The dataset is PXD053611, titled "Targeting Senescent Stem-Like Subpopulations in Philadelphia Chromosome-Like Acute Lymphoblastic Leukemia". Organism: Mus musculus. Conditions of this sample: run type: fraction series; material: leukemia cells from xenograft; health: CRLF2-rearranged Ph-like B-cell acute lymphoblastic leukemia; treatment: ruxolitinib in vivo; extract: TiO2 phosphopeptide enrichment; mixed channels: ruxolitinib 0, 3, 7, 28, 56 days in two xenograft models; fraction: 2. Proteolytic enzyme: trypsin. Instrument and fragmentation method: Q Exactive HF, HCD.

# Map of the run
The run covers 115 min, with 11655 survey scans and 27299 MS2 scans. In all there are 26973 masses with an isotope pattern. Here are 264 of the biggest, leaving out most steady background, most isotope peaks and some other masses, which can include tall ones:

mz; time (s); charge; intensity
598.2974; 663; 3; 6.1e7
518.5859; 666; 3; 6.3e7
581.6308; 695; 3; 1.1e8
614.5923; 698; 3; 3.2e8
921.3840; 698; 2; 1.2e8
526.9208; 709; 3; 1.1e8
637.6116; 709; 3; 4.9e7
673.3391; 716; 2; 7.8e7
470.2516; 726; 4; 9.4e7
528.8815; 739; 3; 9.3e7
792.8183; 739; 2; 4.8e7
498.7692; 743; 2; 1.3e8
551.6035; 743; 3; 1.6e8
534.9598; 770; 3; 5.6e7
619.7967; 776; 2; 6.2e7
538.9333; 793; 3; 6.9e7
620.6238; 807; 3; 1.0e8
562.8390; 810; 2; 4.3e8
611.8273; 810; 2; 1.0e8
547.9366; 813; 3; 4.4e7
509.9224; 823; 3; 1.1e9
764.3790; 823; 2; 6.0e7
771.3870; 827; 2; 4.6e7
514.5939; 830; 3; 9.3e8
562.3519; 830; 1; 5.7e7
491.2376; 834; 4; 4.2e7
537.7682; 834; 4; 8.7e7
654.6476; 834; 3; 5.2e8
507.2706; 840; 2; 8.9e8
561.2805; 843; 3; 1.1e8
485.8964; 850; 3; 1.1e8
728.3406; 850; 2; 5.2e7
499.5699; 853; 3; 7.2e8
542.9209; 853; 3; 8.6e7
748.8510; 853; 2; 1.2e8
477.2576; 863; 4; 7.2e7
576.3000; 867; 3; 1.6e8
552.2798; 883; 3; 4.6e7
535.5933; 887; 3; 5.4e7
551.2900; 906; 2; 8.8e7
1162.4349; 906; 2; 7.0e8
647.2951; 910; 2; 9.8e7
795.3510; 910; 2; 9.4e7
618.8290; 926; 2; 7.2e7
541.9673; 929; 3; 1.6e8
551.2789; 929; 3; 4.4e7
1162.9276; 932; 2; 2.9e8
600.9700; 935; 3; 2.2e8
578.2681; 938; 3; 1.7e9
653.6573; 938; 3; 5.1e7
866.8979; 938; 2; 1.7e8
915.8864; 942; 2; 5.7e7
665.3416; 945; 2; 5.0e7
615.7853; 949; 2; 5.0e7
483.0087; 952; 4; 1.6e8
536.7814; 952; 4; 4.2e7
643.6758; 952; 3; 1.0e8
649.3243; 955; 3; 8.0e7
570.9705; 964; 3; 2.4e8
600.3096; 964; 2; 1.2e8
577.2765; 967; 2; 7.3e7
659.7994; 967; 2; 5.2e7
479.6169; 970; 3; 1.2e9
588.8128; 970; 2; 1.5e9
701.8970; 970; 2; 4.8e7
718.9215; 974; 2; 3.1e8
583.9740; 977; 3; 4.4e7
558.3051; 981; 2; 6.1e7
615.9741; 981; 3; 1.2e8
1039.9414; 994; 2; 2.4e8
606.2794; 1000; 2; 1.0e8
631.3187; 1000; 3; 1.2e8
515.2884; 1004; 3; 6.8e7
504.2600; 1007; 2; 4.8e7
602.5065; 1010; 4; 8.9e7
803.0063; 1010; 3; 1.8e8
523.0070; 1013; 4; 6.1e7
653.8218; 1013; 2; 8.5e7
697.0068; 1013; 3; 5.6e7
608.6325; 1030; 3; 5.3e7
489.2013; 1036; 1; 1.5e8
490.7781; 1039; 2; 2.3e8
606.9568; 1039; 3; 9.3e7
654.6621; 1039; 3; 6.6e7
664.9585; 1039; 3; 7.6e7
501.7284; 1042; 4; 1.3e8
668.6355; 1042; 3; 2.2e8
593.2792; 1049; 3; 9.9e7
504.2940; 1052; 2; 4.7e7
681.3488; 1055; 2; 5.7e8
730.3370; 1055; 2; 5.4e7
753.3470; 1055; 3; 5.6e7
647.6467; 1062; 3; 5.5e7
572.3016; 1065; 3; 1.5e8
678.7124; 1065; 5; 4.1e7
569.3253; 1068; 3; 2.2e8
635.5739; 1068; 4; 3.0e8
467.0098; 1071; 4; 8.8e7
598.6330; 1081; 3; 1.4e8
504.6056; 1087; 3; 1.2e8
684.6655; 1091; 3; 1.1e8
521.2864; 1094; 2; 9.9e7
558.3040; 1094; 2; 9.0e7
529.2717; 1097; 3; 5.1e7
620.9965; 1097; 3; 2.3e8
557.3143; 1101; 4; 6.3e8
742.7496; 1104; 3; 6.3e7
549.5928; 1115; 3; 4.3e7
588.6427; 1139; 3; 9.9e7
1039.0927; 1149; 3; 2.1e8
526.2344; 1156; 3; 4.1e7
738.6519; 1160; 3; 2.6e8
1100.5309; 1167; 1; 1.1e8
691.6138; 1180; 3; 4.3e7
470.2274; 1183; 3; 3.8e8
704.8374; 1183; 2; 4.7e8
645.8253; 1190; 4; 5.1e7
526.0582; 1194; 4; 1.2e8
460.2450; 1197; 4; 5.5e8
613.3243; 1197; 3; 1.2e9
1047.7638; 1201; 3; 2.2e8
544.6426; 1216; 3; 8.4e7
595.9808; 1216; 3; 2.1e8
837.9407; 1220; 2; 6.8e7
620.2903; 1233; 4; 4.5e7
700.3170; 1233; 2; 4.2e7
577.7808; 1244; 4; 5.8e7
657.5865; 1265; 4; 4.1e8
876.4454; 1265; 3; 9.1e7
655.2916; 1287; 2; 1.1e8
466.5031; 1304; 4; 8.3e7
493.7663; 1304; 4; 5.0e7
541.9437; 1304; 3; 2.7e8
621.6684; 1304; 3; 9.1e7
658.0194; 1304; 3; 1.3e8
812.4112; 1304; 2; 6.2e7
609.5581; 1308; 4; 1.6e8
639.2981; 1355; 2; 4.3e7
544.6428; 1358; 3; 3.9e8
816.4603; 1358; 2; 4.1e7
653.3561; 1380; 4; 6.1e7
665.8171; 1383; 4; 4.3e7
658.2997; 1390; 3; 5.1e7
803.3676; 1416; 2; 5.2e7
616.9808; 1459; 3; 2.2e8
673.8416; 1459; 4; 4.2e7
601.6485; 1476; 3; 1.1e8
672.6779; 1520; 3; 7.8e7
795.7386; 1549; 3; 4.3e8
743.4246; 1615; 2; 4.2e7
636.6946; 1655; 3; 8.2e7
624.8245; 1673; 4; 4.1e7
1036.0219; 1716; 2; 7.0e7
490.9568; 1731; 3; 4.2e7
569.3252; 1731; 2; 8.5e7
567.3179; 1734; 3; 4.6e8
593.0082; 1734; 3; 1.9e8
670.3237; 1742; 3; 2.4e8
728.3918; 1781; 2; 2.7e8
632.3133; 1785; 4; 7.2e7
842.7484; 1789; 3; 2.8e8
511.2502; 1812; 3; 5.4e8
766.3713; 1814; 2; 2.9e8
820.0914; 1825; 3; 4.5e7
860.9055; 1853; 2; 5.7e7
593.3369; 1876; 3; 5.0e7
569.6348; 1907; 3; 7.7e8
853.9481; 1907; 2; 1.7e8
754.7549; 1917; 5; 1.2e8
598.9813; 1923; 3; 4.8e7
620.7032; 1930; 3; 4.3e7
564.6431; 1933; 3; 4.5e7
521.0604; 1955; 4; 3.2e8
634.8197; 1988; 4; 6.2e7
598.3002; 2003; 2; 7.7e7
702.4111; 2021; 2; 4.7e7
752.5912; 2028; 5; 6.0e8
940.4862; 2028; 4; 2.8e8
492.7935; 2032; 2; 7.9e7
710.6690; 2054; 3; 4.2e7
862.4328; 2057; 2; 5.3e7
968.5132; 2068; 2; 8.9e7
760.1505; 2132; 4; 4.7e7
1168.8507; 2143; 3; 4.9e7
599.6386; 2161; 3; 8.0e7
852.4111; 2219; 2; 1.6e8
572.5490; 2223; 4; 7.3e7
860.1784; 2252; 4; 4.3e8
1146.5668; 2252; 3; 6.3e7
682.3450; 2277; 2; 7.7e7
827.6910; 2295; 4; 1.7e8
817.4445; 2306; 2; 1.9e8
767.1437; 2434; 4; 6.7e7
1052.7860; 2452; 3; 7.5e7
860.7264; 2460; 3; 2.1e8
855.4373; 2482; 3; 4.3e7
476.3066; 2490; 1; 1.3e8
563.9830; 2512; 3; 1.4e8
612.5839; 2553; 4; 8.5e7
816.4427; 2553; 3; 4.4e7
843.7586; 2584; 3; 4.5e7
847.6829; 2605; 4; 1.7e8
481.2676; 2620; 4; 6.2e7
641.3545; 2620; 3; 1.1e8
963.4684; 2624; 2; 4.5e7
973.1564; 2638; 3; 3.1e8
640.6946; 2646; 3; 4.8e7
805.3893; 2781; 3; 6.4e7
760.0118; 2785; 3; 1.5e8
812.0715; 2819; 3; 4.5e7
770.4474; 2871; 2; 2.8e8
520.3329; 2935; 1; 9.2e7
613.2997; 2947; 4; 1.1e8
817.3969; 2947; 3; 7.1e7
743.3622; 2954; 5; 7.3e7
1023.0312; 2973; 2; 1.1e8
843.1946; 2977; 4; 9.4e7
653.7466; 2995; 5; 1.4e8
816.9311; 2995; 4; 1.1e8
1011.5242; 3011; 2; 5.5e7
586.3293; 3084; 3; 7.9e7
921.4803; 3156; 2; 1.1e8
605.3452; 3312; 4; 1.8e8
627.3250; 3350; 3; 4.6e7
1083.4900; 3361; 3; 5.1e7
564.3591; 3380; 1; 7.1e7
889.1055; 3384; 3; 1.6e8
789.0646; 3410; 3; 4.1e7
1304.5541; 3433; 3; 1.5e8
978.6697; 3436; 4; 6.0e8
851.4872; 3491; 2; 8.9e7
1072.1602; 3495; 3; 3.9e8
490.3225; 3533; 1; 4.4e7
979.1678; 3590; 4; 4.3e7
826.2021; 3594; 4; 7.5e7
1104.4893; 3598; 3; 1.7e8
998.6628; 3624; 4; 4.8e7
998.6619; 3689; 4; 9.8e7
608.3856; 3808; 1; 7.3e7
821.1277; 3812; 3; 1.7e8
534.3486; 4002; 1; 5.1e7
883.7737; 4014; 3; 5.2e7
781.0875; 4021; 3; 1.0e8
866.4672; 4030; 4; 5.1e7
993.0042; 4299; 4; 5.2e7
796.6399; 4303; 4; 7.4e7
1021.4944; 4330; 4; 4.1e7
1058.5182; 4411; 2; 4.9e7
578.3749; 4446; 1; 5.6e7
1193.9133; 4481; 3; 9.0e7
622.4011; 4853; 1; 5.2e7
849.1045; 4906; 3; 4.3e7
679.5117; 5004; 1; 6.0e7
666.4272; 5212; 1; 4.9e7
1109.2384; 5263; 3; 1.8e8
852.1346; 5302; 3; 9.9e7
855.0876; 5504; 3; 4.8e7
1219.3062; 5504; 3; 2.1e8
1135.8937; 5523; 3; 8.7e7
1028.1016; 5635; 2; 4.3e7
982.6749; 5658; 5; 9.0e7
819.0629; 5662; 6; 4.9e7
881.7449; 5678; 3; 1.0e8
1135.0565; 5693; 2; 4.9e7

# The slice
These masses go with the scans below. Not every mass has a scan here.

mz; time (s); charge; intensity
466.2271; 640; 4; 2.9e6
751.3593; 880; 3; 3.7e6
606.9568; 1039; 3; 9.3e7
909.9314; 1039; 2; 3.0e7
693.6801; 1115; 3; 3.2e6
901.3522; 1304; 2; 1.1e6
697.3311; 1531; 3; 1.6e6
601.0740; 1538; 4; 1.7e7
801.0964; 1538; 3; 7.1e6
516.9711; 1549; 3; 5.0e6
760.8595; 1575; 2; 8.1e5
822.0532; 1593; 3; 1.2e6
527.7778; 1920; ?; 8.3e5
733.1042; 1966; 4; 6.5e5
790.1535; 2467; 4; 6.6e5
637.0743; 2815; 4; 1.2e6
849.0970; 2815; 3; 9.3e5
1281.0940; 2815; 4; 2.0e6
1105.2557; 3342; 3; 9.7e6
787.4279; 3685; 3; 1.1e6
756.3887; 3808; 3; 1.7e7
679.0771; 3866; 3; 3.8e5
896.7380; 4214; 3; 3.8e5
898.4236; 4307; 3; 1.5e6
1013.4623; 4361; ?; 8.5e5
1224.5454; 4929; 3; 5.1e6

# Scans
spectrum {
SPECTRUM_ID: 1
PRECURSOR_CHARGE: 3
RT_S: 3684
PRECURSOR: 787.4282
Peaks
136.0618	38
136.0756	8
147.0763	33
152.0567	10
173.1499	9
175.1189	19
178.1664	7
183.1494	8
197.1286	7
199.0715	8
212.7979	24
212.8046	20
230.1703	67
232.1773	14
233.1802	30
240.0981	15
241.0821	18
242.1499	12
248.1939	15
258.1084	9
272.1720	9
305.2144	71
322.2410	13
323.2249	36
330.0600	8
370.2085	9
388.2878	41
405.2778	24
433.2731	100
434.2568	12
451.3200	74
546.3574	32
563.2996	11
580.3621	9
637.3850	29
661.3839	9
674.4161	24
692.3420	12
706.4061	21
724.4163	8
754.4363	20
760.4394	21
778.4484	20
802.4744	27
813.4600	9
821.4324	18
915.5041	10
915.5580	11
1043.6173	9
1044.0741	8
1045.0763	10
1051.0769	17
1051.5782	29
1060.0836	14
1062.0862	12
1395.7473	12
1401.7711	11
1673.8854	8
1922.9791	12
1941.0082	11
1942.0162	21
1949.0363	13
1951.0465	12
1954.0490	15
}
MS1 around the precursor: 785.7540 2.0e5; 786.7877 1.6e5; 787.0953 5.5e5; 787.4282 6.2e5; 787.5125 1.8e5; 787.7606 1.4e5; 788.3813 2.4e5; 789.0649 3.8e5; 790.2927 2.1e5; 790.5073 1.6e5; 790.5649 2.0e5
Possible identities: {"(+304.21)-QLQQLQQLRDS(+79.97)GEK(+304.21) at M+1": 0.99}
Identified fragments:
305.21  tag ion
370.21  int LQQ
405.28  a1
433.27  b1
451.32  y1
546.36  b2
580.36  y2
637.39  y3
674.42  b3
706.41  y4-H3PO4
754.44  precursor-H3PO4+++
778.45  b10++
802.47  b4
821.43  y5-H3PO4
915.56  b5
1043.62  b6

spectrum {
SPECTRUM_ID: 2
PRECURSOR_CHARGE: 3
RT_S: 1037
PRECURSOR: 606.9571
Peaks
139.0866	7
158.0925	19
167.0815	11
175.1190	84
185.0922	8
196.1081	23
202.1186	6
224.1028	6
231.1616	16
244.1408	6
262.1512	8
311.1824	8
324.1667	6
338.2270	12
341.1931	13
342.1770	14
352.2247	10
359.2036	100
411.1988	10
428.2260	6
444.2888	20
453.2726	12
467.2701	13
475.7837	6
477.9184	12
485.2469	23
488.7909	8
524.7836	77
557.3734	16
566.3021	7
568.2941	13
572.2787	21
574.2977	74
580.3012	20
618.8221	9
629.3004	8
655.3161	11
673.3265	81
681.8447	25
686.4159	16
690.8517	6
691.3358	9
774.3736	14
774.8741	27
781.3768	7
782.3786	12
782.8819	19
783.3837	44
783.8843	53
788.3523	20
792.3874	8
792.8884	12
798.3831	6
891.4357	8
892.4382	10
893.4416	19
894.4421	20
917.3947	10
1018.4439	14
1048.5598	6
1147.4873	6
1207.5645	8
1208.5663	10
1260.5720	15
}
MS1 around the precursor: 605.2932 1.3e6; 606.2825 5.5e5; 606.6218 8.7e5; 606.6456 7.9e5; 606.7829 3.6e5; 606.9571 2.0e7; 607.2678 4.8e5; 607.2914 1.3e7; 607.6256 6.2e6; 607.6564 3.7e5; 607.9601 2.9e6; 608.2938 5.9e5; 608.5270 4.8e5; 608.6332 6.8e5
Possible identities: {"(+304.21)-RLETEDTSGS(+79.97)PSR": 0.99}
Identified fragments:
158.09  y1-NH3
167.08  int PS-H2O
175.12  y1
185.09  int PS
231.16  b1++
244.14  y2-H2O
262.15  y2
341.19  y3-H2O
342.18  y3-NH3
352.22  b3++
359.20  y3
428.23  y4-H3PO4
467.27  b5++
485.25  y5-H3PO4
524.78  b6++
557.37  b2-NH3
566.30  b7-H2O++
572.28  y6-H3PO4
574.30  precursor-H3PO4+++
618.82  b8++
673.33  y7-H3PO4
681.84  b10-H3PO4++
686.42  b3-NH3
788.35  y8-H3PO4
917.39  y9-H3PO4
1018.44  y10-H3PO4
1048.56  b6
1147.49  y11-H3PO4
1260.57  y12-H3PO4

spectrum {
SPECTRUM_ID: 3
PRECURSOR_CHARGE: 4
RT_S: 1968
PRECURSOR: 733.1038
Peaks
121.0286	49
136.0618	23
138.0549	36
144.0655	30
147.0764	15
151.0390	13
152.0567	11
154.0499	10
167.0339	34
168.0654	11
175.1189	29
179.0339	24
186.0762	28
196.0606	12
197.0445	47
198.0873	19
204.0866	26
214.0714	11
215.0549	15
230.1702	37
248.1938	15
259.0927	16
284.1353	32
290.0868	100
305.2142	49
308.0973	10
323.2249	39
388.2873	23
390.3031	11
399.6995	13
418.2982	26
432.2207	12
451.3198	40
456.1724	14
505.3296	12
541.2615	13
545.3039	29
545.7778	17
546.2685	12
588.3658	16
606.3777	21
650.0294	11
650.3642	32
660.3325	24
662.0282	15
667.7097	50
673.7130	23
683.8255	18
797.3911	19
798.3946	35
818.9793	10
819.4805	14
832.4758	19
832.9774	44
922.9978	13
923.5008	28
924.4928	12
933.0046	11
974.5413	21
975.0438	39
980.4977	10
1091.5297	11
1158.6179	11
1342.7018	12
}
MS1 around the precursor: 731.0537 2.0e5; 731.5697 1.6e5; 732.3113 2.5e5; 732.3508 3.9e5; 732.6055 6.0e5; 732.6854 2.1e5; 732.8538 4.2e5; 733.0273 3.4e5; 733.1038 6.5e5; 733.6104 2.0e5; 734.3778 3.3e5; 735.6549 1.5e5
Possible identities: none found

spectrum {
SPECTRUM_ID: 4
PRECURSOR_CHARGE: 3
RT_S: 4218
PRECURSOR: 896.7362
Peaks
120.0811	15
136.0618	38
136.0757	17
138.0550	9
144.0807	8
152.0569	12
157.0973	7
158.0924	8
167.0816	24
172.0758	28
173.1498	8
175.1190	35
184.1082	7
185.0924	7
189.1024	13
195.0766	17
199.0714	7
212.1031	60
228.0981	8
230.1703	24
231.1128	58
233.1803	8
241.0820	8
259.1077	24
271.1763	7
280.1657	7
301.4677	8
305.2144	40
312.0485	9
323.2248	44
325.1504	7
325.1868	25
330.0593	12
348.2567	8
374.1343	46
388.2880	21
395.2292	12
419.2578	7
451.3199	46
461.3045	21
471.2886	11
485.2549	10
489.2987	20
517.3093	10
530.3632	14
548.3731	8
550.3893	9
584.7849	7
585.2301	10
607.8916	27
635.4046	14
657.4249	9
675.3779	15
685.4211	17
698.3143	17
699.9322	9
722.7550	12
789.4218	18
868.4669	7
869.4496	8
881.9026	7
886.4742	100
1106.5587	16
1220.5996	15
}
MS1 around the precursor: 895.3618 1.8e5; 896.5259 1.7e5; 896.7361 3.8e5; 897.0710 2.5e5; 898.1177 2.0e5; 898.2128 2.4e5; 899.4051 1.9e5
Possible identities: {"(+42.01)-S(+79.97)FDPNLLHNNGHNGYPNGTSAALR": 0.90}
Identified fragments:
120.08  imm. F
136.08  imm. Y
158.09  y1-NH3
175.12  y1
259.11  b2-H3PO4
271.18  y2-NH3
325.19  int PNL
374.13  b3-H3PO4
517.31  y5
585.23  b5-H3PO4
675.38  y7
698.31  b6-H3PO4
789.42  y8
868.47  y9-H2O
869.45  y9-NH3
881.90  y17-NH3++
886.47  y9
1106.56  y11
1220.60  y12

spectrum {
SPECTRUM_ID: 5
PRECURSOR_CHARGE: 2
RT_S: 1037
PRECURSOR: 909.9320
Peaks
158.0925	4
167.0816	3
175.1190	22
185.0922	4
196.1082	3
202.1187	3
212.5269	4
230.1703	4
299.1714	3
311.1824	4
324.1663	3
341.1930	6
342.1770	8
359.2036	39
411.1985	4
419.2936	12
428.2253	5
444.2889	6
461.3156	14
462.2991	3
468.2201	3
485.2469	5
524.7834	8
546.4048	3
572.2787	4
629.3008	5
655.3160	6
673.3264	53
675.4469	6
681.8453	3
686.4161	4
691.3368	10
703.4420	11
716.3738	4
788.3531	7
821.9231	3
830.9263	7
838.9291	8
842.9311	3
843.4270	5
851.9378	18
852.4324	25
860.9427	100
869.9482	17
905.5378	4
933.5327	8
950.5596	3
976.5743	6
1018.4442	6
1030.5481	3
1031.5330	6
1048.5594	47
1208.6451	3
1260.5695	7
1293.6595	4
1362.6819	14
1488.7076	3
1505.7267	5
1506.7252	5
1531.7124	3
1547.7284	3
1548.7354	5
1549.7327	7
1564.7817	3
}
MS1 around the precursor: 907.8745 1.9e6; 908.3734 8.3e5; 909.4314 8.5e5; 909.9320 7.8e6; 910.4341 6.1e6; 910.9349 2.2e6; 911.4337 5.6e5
The same neutral mass as scan 2, at another charge and at about the same time. Shared peaks include that scan's b6, b6++, y1 and y3.
Possible identities: {"(+304.21)-RLETEDTSGS(+79.97)PSR": 0.99}
Identified fragments:
158.09  y1-NH3
167.08  int PS-H2O
175.12  y1
185.09  int PS
341.19  y3-H2O
342.18  y3-NH3
359.20  y3
428.23  y4-H3PO4
461.32  b1
485.25  y5-H3PO4
524.78  b6++
546.40  a2
572.28  y6-H3PO4
673.33  y7-H3PO4
675.45  a3
681.85  b10-H3PO4++
686.42  b3-NH3
703.44  b3
788.35  y8-H3PO4
860.94  precursor-H3PO4++
905.54  a5
933.53  b5
1018.44  y10-H3PO4
1030.55  b6-H2O
1031.53  b6-NH3
1048.56  b6
1260.57  y12-H3PO4
1293.66  b9
1362.68  b10-H3PO4

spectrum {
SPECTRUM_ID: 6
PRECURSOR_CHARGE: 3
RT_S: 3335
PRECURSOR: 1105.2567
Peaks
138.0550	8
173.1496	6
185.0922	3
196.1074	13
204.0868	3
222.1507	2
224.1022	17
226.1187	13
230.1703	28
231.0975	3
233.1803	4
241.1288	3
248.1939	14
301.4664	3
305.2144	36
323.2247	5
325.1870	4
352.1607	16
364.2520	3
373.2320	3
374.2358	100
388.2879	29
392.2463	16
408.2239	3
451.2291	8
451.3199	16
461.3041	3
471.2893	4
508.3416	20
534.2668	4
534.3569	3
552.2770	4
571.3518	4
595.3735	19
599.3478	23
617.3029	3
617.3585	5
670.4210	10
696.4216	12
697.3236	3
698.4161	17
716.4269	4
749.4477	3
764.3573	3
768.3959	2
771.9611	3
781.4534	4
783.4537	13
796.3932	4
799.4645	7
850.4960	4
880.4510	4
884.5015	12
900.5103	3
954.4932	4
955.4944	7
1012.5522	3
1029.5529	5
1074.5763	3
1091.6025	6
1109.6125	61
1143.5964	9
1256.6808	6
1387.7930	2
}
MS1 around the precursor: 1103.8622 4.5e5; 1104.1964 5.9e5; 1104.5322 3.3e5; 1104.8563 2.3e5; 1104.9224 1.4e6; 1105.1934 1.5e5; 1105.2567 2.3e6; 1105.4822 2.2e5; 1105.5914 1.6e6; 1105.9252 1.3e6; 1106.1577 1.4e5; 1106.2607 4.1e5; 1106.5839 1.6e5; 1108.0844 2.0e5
Possible identities: {"(+304.21)-S(+79.97)PQVTTENITTNTK(+304.21)PQTSTSGK(+304.21) at M+1": 0.99}
Identified fragments:
305.21  tag ion
325.19  int PQV
451.32  y1
471.29  b2-H3PO4
508.34  y2
595.37  y3
599.35  b3-H3PO4
696.42  y4
697.32  b3
698.42  b4-H3PO4
749.45  int TNTK(+304.21)
768.40  a4
783.45  y5
796.39  b4
799.46  b5-H3PO4
884.50  y6
900.51  b6-H3PO4
1012.55  y7
1029.55  b7-H3PO4
1091.60  y8-H2O
1109.61  y8
1143.60  b8-H3PO4
1256.68  b9-H3PO4

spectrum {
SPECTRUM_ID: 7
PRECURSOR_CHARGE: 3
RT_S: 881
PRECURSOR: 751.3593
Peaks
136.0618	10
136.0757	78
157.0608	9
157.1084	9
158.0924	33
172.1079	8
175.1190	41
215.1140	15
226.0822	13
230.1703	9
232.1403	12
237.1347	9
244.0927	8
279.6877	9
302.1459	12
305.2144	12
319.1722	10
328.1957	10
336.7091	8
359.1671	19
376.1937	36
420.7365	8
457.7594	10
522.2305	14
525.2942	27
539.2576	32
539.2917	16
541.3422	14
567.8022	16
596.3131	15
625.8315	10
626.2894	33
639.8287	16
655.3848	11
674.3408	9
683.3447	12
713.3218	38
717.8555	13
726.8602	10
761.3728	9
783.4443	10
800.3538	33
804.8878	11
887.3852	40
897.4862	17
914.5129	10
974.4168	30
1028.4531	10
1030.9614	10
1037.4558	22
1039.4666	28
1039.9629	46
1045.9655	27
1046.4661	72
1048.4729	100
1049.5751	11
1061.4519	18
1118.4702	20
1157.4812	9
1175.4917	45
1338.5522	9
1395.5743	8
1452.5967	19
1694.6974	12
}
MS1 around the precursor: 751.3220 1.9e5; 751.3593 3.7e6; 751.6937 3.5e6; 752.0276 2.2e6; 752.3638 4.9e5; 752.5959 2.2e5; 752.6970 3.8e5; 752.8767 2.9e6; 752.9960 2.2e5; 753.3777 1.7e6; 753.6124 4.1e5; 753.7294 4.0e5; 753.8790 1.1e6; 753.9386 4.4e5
Possible identities: {"(+304.21)-PRNQGGYGGSSSSSSYGSGR": 0.99}
Identified fragments:
136.08  imm. Y
157.11  y1-H2O
158.09  y1-NH3
175.12  y1
215.11  y2-NH3
232.14  y2
279.69  b2++
302.15  y3-NH3
305.21  tag ion
319.17  y3
328.20  b3-NH3++
336.71  b3++
359.17  y4-NH3
376.19  y4
420.74  b5-NH3++
457.76  b6++
522.23  y5-NH3
539.26  y5
539.29  b7++
541.34  b2-NH3
567.80  b8++
596.31  b9++
626.29  y6
639.83  b10++
655.38  b3-NH3
674.34  b11-H2O++
683.34  b11++
713.32  y7
717.86  b12-H2O++
726.86  b12++
761.37  b13-H2O++
783.44  b4-NH3
800.35  y8
804.89  b14-H2O++
887.39  y9
897.49  b6-NH3
914.51  b6
974.42  y10
1030.96  b19-NH3++
1061.45  y11
1118.47  y12
1157.48  y13-H2O
1175.49  y13
1338.55  y14
1395.57  y15
1452.60  y16
1694.70  y18

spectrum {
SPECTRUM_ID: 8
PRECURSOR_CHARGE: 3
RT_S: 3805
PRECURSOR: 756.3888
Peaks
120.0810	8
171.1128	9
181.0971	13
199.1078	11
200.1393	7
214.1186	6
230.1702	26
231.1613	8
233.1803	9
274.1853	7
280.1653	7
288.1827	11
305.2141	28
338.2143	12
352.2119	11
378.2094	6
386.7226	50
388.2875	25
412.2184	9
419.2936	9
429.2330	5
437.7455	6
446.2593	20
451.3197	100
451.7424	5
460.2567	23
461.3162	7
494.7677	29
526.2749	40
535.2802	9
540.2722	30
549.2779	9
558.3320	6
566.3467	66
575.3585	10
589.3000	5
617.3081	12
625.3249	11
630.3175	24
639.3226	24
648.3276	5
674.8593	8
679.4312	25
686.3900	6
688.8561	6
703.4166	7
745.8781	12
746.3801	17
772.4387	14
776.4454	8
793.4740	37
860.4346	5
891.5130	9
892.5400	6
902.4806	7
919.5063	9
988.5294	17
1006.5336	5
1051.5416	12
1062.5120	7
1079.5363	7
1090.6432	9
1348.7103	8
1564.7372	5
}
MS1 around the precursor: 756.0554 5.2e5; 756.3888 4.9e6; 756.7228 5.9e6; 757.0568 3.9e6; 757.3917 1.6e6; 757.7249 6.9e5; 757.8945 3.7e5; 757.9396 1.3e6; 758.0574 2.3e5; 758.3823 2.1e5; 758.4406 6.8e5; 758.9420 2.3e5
Possible identities: {"(+304.21)-RNQS(+79.97)FC(+57.02)PTVNLDK(+304.21)": 0.99}
Identified fragments:
120.08  imm. F
171.11  int PT-CO
181.10  int PT-H2O
199.11  int PT
214.12  int VN
231.16  b1++
288.18  b2++
305.21  tag ion
352.21  b3++
386.72  b4-H3PO4++
412.22  int PTVN
451.32  y1
460.26  b5-H3PO4++
461.32  b1
540.27  b6-H3PO4++
558.33  b2-NH3
566.35  y2
575.36  b2
639.32  b8-H3PO4++
679.43  y3
686.39  b3-NH3
688.86  b9-H3PO4++
703.42  b3
745.88  b10-H3PO4++
746.38  b10-H3PO4++ 13C
772.44  b4-H3PO4
776.45  y4-NH3
793.47  y4
892.54  y5
919.51  b5-H3PO4
1079.54  b6-H3PO4
1090.64  y7
1564.74  y10

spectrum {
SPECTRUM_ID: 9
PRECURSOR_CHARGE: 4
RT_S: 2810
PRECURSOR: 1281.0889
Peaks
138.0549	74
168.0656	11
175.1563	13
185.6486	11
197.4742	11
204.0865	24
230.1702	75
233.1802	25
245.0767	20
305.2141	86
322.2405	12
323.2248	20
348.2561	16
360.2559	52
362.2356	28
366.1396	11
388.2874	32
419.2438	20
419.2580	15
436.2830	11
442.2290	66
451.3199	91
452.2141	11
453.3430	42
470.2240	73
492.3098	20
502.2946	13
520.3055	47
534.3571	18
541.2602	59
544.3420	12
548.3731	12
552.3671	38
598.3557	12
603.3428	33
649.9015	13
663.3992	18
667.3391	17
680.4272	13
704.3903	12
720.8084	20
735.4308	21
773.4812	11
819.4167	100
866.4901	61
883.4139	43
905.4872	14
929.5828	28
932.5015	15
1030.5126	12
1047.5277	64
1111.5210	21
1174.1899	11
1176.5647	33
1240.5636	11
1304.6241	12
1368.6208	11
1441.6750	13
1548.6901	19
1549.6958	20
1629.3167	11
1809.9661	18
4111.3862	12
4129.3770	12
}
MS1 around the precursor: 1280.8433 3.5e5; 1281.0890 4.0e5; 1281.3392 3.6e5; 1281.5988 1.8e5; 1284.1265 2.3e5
Possible identities: {"(+304.21)-GGTM(+15.99)TDLDEQDDES(+79.97)M(+15.99)ETTGK(+304.21)DEDENSTGNK(+304.21)GEQTK(+304.21)": 0.25, "(+304.21)-GGTM(+15.99)TDLDEQDDESM(+15.99)ETTGK(+304.21)DEDENS(+79.97)TGNK(+304.21)GEQTK(+304.21)": 0.20, "(+304.21)-GGTM(+15.99)TDLDEQDDESM(+15.99)ET(+79.97)TGK(+304.21)DEDENSTGNK(+304.21)GEQTK(+304.21)": 0.15, "(+304.21)-GGTM(+15.99)TDLDEQDDESM(+15.99)ETT(+79.97)GK(+304.21)DEDENSTGNK(+304.21)GEQTK(+304.21)": 0.15}
Identified fragments, assuming the first:
305.21  tag ion
362.24  b1
419.26  b2
451.32  y1
492.31  a3
502.29  b3-H2O
520.31  b3
534.36  y2-H2O
552.37  y2
603.34  b4-CH4SO
649.90  y6++
663.40  y3-NH3
667.34  b4
680.43  y3
704.39  b5-CH4SO
735.43  y8++
819.42  b6-CH4SO
866.49  y5
883.41  b6
932.50  b7-CH4SO
1047.53  b8-CH4SO
1111.52  b8
1176.56  b9-CH4SO
1240.56  b9
1304.62  b10-CH4SO
1368.62  b10

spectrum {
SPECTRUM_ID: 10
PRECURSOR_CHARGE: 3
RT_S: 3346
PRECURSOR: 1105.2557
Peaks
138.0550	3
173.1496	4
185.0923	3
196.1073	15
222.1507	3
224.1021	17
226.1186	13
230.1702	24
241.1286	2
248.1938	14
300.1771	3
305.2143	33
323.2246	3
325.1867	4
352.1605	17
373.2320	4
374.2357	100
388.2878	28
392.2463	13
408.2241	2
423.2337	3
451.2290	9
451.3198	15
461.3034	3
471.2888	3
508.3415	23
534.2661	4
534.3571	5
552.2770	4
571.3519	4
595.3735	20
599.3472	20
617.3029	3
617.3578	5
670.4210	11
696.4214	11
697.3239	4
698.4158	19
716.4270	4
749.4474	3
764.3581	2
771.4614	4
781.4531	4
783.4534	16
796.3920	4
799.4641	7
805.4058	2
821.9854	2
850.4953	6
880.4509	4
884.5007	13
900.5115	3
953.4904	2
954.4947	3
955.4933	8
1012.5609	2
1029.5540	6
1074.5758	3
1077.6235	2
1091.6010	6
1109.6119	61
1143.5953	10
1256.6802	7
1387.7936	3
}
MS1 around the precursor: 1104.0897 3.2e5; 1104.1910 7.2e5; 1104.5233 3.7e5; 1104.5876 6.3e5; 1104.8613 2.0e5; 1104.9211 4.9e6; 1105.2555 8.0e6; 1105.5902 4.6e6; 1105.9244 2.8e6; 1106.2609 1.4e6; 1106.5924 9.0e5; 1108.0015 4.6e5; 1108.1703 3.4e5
Possible identities: {"(+304.21)-S(+79.97)PQVTTENITTNTK(+304.21)PQTSTSGK(+304.21) at M+1": 0.99}
Identified fragments:
305.21  tag ion
325.19  int PQV
451.32  y1
471.29  b2-H3PO4
508.34  y2
595.37  y3
599.35  b3-H3PO4
696.42  y4
697.32  b3
698.42  b4-H3PO4
749.45  int TNTK(+304.21)
771.46  y9++
783.45  y5
796.39  b4
799.46  b5-H3PO4
821.99  y10++
884.50  y6
900.51  b6-H3PO4
1012.56  y7
1029.55  b7-H3PO4
1091.60  y8-H2O
1109.61  y8
1143.60  b8-H3PO4
1256.68  b9-H3PO4

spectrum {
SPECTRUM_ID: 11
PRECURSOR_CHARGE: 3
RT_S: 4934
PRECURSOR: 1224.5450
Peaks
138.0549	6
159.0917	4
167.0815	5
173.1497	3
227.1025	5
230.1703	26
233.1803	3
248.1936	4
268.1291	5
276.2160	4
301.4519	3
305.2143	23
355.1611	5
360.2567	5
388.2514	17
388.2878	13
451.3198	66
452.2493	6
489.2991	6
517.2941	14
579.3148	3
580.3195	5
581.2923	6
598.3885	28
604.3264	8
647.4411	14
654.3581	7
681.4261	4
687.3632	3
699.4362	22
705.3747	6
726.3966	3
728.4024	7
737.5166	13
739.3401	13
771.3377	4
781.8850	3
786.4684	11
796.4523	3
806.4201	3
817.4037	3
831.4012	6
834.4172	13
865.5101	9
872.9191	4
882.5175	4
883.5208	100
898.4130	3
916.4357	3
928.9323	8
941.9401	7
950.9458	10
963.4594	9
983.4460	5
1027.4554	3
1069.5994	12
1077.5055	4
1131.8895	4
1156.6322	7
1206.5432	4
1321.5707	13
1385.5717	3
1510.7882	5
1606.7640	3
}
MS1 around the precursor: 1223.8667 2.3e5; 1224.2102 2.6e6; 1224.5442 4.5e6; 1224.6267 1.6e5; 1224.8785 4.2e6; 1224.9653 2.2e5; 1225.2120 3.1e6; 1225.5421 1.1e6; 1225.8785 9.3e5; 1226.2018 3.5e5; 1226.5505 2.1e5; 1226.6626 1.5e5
Possible identities: {"(+304.21)-M(+15.99)ESTEENEDRLATS(+79.97)S(+79.97)PEQSWPSTFK(+304.21) at M+1": 0.55, "(+304.21)-M(+15.99)ESTEENEDRLAT(+79.97)SS(+79.97)PEQSWPSTFK(+304.21) at M+1": 0.35, "(+304.21)-M(+15.99)ESTEENEDRLAT(+79.97)S(+79.97)SPEQSWPSTFK(+304.21) at M+1": 0.05}
Identified fragments, assuming the first:
159.09  imm. W
227.10  int PE
305.21  tag ion
355.16  int PEQ
451.32  y1
452.25  b1
517.29  b2-CH4SO
581.29  b2
598.39  y2
604.33  b3-CH4SO
681.43  y3-H2O
699.44  y3
705.37  b4-CH4SO
771.34  b10++
786.47  y4
834.42  b5-CH4SO
865.51  y5-H2O
883.52  y5
898.41  b5
963.46  b6-CH4SO
1027.46  b6
1069.60  y6
1077.51  b7-CH4SO
1156.63  y7
1206.54  b8-CH4SO
1321.57  b9-CH4SO
1385.57  b9
1510.79  y10

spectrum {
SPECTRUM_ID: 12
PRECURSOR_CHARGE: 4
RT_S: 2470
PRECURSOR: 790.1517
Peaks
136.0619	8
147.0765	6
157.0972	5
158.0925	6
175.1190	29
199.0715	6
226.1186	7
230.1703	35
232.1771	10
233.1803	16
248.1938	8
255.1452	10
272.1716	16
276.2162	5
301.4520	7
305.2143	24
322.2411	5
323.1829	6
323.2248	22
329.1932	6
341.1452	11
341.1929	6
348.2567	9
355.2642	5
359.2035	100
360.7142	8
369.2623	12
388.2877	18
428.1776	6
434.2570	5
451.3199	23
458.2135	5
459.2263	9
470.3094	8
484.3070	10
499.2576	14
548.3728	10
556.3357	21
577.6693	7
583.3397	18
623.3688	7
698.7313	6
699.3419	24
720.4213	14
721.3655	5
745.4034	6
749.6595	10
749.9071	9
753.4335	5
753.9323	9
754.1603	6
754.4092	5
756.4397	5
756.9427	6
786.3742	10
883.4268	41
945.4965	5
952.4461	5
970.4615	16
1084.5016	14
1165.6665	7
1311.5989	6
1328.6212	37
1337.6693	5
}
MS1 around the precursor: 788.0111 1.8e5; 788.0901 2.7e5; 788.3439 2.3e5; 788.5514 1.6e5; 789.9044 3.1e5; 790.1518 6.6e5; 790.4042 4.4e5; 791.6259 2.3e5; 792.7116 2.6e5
Possible identities: {"(+304.21)-K(+304.21)TEM(+15.99)DK(+304.21)S(+79.97)PFNSPSPQDSPR at M+1": 0.98}
Identified fragments:
158.09  y1-NH3
175.12  y1
226.12  int PQ
255.15  y2-NH3
272.17  y2
305.21  tag ion
341.15  int PQD
341.19  y3-H2O
359.20  y3
369.26  b1++
428.18  int SPQD
484.31  b3++
699.34  y6
786.37  y7
883.43  y8
952.45  y9-H2O
970.46  y9
1084.50  y10
1165.67  b5-CH4SO
1311.60  y12-NH3
1328.62  y12

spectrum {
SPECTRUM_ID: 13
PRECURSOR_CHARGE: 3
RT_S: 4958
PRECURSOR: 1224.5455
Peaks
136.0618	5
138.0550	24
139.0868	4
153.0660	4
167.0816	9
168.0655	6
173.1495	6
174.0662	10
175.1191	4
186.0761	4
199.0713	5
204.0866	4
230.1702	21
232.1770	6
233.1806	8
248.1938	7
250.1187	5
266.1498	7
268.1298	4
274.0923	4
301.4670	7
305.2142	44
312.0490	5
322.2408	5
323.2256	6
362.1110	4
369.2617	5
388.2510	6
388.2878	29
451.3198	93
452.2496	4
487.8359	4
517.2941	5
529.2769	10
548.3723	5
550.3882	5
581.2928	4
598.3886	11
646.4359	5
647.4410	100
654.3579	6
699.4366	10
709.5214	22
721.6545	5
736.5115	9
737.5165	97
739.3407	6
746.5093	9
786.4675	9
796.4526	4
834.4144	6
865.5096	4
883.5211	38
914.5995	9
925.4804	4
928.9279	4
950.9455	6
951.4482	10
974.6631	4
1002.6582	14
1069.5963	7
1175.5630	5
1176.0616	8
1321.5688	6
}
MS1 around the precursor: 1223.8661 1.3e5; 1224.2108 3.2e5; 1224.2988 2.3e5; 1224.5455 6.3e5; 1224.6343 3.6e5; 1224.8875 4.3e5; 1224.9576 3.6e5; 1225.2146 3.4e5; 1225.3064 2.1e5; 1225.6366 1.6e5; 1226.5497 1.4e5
Possible identities: {"(+304.21)-M(+15.99)ES(+79.97)TEENEDRLATSS(+79.97)PEQSWPSTFK(+304.21) at M+1": 0.20, "(+304.21)-M(+15.99)EST(+79.97)EENEDRLATSS(+79.97)PEQSWPSTFK(+304.21) at M+1": 0.15, "(+304.21)-M(+15.99)ES(+79.97)TEENEDRLATSSPEQS(+79.97)WPSTFK(+304.21) at M+1": 0.10, "(+304.21)-M(+15.99)EST(+79.97)EENEDRLATSSPEQS(+79.97)WPSTFK(+304.21) at M+1": 0.10}
Identified fragments, assuming the first:
305.21  tag ion
451.32  y1
452.25  b1
517.29  b2-CH4SO
581.29  b2
598.39  y2
699.44  y3
786.47  y4
865.51  y5-H2O
883.52  y5
1069.60  y6

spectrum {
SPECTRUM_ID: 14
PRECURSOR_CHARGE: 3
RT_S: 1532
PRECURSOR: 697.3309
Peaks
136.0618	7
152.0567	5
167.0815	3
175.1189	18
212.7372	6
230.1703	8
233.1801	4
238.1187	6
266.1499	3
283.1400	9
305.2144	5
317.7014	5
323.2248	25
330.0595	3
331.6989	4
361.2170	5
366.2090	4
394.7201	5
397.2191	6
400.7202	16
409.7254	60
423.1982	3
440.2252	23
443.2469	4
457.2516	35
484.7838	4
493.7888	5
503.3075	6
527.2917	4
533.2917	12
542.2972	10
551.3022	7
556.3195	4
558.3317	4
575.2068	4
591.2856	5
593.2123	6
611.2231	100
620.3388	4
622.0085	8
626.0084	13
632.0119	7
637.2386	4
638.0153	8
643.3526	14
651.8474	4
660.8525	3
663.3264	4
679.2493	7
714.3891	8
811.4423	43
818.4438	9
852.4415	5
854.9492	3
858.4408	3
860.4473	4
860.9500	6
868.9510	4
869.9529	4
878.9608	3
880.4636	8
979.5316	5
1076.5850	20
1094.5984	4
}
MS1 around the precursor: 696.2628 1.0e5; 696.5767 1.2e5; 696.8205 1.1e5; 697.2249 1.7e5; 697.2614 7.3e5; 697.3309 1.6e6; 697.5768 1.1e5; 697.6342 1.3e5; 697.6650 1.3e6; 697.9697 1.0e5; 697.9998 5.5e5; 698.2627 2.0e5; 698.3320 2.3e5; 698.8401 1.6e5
Possible identities: {"(+304.21)-RNSS(+79.97)SPVS(+79.97)PASVPGQR": 0.50, "(+304.21)-RNSSS(+79.97)PVS(+79.97)PASVPGQR": 0.45}
Identified fragments, assuming the first:
175.12  y1
283.14  int PGQ
305.21  tag ion
331.70  b3++
366.21  b4-H3PO4++
397.22  y8-H2O++
409.73  b5-H3PO4++
440.23  y4-NH3
457.25  y4
556.32  y5
558.33  b2-NH3
591.29  b8-H3PO4++
643.35  y6
714.39  y7
811.44  y8
818.44  b5-H3PO4
880.46  y9-H3PO4
979.53  y10-H3PO4
1076.59  y11-H3PO4

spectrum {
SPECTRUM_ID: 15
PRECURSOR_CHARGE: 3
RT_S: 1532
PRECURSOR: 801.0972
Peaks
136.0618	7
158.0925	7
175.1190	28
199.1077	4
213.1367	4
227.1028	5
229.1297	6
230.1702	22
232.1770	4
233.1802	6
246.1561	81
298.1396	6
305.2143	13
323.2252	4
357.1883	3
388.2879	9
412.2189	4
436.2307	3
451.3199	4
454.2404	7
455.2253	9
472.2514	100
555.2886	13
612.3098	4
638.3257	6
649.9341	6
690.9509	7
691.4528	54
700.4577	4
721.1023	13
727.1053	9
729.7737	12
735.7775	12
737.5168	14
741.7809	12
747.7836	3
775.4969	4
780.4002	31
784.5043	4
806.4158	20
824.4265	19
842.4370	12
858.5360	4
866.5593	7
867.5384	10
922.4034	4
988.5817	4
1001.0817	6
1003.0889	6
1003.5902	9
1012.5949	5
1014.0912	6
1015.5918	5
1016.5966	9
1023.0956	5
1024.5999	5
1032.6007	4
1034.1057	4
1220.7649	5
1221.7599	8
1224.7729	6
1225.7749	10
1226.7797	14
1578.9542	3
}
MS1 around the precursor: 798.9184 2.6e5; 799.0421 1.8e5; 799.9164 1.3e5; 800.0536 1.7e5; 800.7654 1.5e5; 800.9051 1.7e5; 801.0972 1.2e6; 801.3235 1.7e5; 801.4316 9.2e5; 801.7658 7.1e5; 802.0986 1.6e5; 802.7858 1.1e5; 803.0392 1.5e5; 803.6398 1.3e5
Possible identities: {"(+304.21)-K(+304.21)EK(+304.21)T(+79.97)PATT(+79.97)PEAR": 0.98}
Identified fragments:
158.09  y1-NH3
175.12  y1
199.11  int PE-CO
227.10  int PE
229.13  y2-NH3
246.16  y2
298.14  int PEA
305.21  tag ion
357.19  y3-H2O
454.24  y4-H2O
455.23  y4-NH3
472.25  y4
555.29  y5-H3PO4
649.93  b3++
691.45  b4-H3PO4++
737.52  b1
775.50  b6-H3PO4++
824.43  y8-H3PO4
866.56  b2
922.40  y8

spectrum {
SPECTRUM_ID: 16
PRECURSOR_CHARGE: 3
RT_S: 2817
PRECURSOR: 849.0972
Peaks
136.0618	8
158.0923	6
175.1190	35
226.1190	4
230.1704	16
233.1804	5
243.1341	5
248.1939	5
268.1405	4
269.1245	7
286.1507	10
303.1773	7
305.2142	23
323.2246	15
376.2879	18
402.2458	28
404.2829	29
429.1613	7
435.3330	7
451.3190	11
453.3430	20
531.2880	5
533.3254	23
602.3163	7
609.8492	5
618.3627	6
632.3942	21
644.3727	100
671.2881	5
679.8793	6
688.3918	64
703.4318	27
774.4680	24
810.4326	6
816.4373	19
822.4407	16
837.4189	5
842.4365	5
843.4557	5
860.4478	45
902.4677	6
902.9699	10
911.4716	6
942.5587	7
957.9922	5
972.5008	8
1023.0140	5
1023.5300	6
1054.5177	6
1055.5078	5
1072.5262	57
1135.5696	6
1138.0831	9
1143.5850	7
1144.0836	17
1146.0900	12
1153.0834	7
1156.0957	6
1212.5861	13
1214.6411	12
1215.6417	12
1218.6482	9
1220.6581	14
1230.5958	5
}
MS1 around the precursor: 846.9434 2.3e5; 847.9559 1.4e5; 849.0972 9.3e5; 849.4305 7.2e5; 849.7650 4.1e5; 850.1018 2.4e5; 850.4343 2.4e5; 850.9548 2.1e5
Possible identities: {"(+304.21)-VEVAAPAHRGT(+79.97)PDTDLEVQR": 0.99}
Identified fragments:
158.09  y1-NH3
175.12  y1
243.13  int LE
286.15  y2-NH3
303.18  y2
305.21  tag ion
376.29  a1
402.25  y3
404.28  b1
429.16  int PDTD
531.29  y4
533.33  b2
609.85  b9-NH3++
618.36  b9++
632.39  b3
644.37  y5
671.29  int PDTDLE
688.39  b11-H3PO4++
703.43  b4
774.47  b5
816.44  precursor-H3PO4+++
837.42  y15-H3PO4++
842.44  y7-H2O
860.45  y7
902.47  b15-H3PO4++
902.97  b15-H3PO4++ 13C
942.56  b7
957.99  y18-H3PO4++
1023.53  b17-H3PO4++
1054.52  y9-H2O
1055.51  y9-NH3
1072.53  y9
1212.59  y11-H3PO4

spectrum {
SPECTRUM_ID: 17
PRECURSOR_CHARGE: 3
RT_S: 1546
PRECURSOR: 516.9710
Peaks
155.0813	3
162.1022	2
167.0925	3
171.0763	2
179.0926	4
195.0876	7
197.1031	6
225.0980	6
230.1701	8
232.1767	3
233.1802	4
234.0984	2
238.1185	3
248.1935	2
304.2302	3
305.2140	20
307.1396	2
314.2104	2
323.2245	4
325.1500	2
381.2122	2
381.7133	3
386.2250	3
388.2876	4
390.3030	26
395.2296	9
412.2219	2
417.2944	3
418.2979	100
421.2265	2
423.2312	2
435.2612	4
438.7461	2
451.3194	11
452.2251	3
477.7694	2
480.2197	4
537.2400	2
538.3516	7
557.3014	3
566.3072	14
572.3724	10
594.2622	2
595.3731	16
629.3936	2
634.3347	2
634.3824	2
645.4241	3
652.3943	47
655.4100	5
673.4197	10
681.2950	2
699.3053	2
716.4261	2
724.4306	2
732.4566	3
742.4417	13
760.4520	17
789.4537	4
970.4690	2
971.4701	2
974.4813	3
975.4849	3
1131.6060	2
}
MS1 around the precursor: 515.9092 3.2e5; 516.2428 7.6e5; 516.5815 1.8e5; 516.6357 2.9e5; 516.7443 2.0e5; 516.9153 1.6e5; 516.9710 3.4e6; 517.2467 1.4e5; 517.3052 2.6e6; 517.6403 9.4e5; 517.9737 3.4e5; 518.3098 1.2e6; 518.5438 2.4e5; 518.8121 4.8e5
Possible identities: {"(+304.21)-LPGTSHGGSK(+304.21)": 0.99}
Identified fragments:
155.08  int PG
167.09  int HG-CO
195.09  int HG
197.10  int SH-CO
225.10  int SH
305.21  tag ion
386.23  y5-H2O++
390.30  a1
395.23  y5++
418.30  b1
438.75  y6++
451.32  y1
477.77  b7++
480.22  int PGTSH
537.24  int PGTSHG
538.35  y2
557.30  y9-H2O++
566.31  y9++
572.37  b3
595.37  y3
634.38  y4-H2O
645.42  a4
652.39  y4
655.41  b4-H2O
673.42  b4
732.46  a5
742.44  b5-H2O
760.45  b5
789.45  y5
1131.61  y9

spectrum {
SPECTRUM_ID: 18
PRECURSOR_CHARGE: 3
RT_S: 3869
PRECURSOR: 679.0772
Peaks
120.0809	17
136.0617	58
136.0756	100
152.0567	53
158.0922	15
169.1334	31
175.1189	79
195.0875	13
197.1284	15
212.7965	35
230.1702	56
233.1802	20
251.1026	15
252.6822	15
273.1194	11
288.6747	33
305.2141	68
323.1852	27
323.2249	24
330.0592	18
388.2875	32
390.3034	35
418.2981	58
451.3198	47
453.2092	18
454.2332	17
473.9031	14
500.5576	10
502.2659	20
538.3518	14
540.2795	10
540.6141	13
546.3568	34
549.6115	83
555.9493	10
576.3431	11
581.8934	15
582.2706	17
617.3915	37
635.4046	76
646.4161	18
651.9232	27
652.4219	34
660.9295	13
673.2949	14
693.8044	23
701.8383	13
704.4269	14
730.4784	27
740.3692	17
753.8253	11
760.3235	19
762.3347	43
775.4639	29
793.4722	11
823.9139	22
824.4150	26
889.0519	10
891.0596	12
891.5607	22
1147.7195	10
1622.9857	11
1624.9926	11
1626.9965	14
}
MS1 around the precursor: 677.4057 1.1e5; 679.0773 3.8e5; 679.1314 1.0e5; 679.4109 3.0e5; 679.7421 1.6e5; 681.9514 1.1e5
Possible identities: {"(+304.21)-IQALK(+304.21)AS(+79.97)PSK(+304.21)": 0.99}
Identified fragments:
305.21  tag ion
390.30  a1
418.30  b1
451.32  y1
538.35  y2
546.36  b2
581.89  b5++
617.39  b3
635.40  y3
646.42  precursor-H3PO4+++
651.92  b7-H3PO4++
652.42  b7-H3PO4++ 13C
660.93  y7-H3PO4++
704.43  y4-H3PO4
730.48  b4
775.46  y5-H3PO4

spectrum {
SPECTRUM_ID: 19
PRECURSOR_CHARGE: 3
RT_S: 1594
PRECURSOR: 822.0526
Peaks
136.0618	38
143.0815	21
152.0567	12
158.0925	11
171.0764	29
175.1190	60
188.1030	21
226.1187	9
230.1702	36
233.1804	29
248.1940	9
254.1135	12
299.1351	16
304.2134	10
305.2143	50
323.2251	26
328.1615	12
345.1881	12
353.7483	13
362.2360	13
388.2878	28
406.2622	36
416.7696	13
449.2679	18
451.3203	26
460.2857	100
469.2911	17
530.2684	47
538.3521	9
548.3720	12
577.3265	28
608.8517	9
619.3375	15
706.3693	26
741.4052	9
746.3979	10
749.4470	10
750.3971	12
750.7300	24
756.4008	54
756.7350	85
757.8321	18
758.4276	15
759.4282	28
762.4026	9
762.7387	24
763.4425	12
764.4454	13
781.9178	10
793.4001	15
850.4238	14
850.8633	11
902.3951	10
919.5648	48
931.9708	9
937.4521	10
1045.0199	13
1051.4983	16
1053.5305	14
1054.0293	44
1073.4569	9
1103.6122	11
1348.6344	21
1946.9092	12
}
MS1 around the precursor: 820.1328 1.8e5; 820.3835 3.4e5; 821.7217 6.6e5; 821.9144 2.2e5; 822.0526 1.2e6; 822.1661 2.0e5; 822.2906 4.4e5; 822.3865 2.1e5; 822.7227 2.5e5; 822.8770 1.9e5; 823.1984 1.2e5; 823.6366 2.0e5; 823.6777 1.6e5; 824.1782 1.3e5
Possible identities: {"(+304.21)-TGNESGSNLS(+79.97)DSGS(+79.97)VK(+304.21)R at M+1": 0.85, "(+304.21)-TGNESGSNLS(+79.97)DS(+79.97)GSVK(+304.21)R at M+1": 0.10}
Identified fragments, assuming the first:
158.09  y1-NH3
175.12  y1
304.21  y2++
305.21  tag ion
353.75  y3++
406.26  b1
416.77  y5-H3PO4++
460.29  y6-H3PO4++
577.33  b3
706.37  b4
756.40  int GS(+79.97)VK(+304.21)
793.40  b5
850.42  b6
919.56  y6-H3PO4
937.45  b7
1051.50  b8
1348.63  b11-H3PO4

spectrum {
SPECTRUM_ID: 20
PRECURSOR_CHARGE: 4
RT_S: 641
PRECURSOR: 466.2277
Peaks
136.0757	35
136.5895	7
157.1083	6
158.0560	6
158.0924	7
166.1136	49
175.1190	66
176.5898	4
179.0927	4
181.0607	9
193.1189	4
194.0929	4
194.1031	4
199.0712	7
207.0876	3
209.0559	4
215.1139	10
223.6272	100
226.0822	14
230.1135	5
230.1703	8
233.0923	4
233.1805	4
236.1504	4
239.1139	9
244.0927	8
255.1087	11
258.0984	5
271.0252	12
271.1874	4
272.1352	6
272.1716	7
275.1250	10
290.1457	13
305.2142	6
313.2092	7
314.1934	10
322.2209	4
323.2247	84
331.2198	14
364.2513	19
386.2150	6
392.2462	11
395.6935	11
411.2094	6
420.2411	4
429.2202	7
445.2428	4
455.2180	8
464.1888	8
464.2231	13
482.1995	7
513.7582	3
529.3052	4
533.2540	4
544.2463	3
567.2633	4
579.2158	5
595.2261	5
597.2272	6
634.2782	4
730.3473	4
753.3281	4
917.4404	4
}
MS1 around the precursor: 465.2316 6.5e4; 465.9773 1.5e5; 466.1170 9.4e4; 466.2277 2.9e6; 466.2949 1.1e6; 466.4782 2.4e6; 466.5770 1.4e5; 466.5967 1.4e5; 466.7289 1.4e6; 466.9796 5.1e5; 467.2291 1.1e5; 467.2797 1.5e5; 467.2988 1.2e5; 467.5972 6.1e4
Possible identities: {"(+304.21)-ENYSHHTQDDRR": 0.75}
Identified fragments:
136.08  imm. Y
157.11  y1-H2O
158.09  y1-NH3
166.11  y2++
175.12  y1
215.11  y3-NH3++
223.63  y3++
230.11  int TQ
239.11  int HT
244.09  int QD
272.14  y4-H2O++
275.13  int HH
305.21  tag ion
313.21  y2-H2O
314.19  y2-NH3
331.22  y2
395.69  y6++
429.22  y3-NH3
455.22  y7-H2O++
464.22  y7++
482.20  int HTQD
544.25  y4-NH3
567.26  y9-H2O++
917.44  b5-H2O

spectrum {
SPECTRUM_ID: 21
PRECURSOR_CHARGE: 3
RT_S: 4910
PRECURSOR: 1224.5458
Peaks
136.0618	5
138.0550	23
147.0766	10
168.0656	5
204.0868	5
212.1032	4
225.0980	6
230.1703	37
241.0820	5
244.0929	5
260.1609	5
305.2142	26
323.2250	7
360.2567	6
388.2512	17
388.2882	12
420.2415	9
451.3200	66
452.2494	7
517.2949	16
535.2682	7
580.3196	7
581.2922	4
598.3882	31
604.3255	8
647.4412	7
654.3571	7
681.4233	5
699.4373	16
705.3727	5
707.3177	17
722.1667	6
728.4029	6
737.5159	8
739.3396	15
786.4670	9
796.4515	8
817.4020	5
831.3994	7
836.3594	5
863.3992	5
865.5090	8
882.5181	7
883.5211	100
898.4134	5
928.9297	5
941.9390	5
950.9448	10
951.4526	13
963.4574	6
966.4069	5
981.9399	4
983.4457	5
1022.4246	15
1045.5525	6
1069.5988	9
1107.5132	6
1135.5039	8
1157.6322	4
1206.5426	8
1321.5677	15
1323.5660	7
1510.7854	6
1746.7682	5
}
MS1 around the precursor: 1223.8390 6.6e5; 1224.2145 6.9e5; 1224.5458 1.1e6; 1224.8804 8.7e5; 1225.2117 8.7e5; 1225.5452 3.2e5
Possible identities: {"(+304.21)-M(+15.99)ESTEENEDRLATS(+79.97)S(+79.97)PEQSWPSTFK(+304.21) at M+1": 0.45, "(+304.21)-M(+15.99)ESTEENEDRLAT(+79.97)SS(+79.97)PEQSWPSTFK(+304.21) at M+1": 0.25, "(+304.21)-M(+15.99)ESTEENEDRLATSS(+79.97)PEQS(+79.97)WPSTFK(+304.21) at M+1": 0.05, "(+304.21)-M(+15.99)ESTEENEDRLAT(+79.97)S(+79.97)SPEQSWPSTFK(+304.21) at M+1": 0.05}
Identified fragments, assuming the first:
305.21  tag ion
451.32  y1
452.25  b1
517.29  b2-CH4SO
581.29  b2
598.39  y2
604.33  b3-CH4SO
681.42  y3-H2O
699.44  y3
705.37  b4-CH4SO
786.47  y4
863.40  b12++
865.51  y5-H2O
883.52  y5
898.41  b5
963.46  b6-CH4SO
1069.60  y6
1206.54  b8-CH4SO
1321.57  b9-CH4SO
1510.79  y10

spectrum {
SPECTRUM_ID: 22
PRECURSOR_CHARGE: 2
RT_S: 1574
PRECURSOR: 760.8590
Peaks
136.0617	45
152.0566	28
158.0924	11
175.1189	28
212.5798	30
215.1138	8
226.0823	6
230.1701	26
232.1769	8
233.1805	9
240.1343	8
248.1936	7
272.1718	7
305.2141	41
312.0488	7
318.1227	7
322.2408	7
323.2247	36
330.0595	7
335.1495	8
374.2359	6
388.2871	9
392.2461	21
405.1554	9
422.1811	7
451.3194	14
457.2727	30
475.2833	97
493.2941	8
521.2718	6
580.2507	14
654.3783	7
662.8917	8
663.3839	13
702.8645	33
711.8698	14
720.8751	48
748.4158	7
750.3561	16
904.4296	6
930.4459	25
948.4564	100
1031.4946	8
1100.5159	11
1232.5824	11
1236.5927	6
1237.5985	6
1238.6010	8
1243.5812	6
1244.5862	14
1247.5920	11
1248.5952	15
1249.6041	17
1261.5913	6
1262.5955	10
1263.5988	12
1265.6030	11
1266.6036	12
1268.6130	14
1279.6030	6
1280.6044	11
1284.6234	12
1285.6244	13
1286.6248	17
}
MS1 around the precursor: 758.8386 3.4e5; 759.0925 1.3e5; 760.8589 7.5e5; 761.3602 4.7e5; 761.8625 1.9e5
Possible identities: {"(+304.21)-ST(+79.97)PTGISASC(+57.02)R": 0.90, "(+304.21)-STPT(+79.97)GISASC(+57.02)R": 0.05}
Identified fragments, assuming the first:
158.09  y1-NH3
175.12  y1
305.21  tag ion
318.12  y2-NH3
335.15  y2
392.25  b1
405.16  y3-NH3
422.18  y3
475.28  b2-H3PO4
580.25  y5
711.87  precursor-H3PO4++
750.36  y7
930.45  y9-H2O
948.46  y9
1031.49  y10-H3PO4

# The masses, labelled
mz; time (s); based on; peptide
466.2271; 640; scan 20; (+304.21)-ENYSHHTQDDRR (uncertain)
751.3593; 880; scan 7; (+304.21)-PRNQGGYGGSSSSSSYGSGR
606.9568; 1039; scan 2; (+304.21)-RLETEDTSGS(+79.97)PSR
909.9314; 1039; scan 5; (+304.21)-RLETEDTSGS(+79.97)PSR
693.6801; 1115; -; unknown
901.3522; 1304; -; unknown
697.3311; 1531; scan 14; (+304.21)-RNSS(+79.97)SPVS(+79.97)PASVPGQR (site uncertain)
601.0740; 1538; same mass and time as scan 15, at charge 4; (+304.21)-K(+304.21)EK(+304.21)T(+79.97)PATT(+79.97)PEAR
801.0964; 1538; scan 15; (+304.21)-K(+304.21)EK(+304.21)T(+79.97)PATT(+79.97)PEAR
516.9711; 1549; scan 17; (+304.21)-LPGTSHGGSK(+304.21)
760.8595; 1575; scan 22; (+304.21)-ST(+79.97)PTGISASC(+57.02)R (site uncertain)
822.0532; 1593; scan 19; (+304.21)-TGNESGSNLS(+79.97)DSGS(+79.97)VK(+304.21)R at M+1 (site uncertain)
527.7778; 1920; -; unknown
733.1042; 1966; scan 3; unknown
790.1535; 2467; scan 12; (+304.21)-K(+304.21)TEM(+15.99)DK(+304.21)S(+79.97)PFNSPSPQDSPR at M+1
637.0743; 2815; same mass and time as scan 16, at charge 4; (+304.21)-VEVAAPAHRGT(+79.97)PDTDLEVQR
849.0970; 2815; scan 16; (+304.21)-VEVAAPAHRGT(+79.97)PDTDLEVQR
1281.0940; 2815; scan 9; (+304.21)-GGTM(+15.99)TDLDEQDDES(+79.97)M(+15.99)ETTGK(+304.21)DEDENSTGNK(+304.21)GEQTK(+304.21) (only a guess)
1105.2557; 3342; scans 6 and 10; (+304.21)-S(+79.97)PQVTTENITTNTK(+304.21)PQTSTSGK(+304.21) at M+1
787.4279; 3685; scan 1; (+304.21)-QLQQLQQLRDS(+79.97)GEK(+304.21) at M+1
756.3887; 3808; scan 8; (+304.21)-RNQS(+79.97)FC(+57.02)PTVNLDK(+304.21)
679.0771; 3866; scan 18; (+304.21)-IQALK(+304.21)AS(+79.97)PSK(+304.21)
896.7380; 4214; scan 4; (+42.01)-S(+79.97)FDPNLLHNNGHNGYPNGTSAALR
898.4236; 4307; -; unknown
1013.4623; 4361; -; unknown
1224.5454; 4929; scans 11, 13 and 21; (+304.21)-M(+15.99)ESTEENEDRLATS(+79.97)S(+79.97)PEQSWPSTFK(+304.21) at M+1 (site uncertain)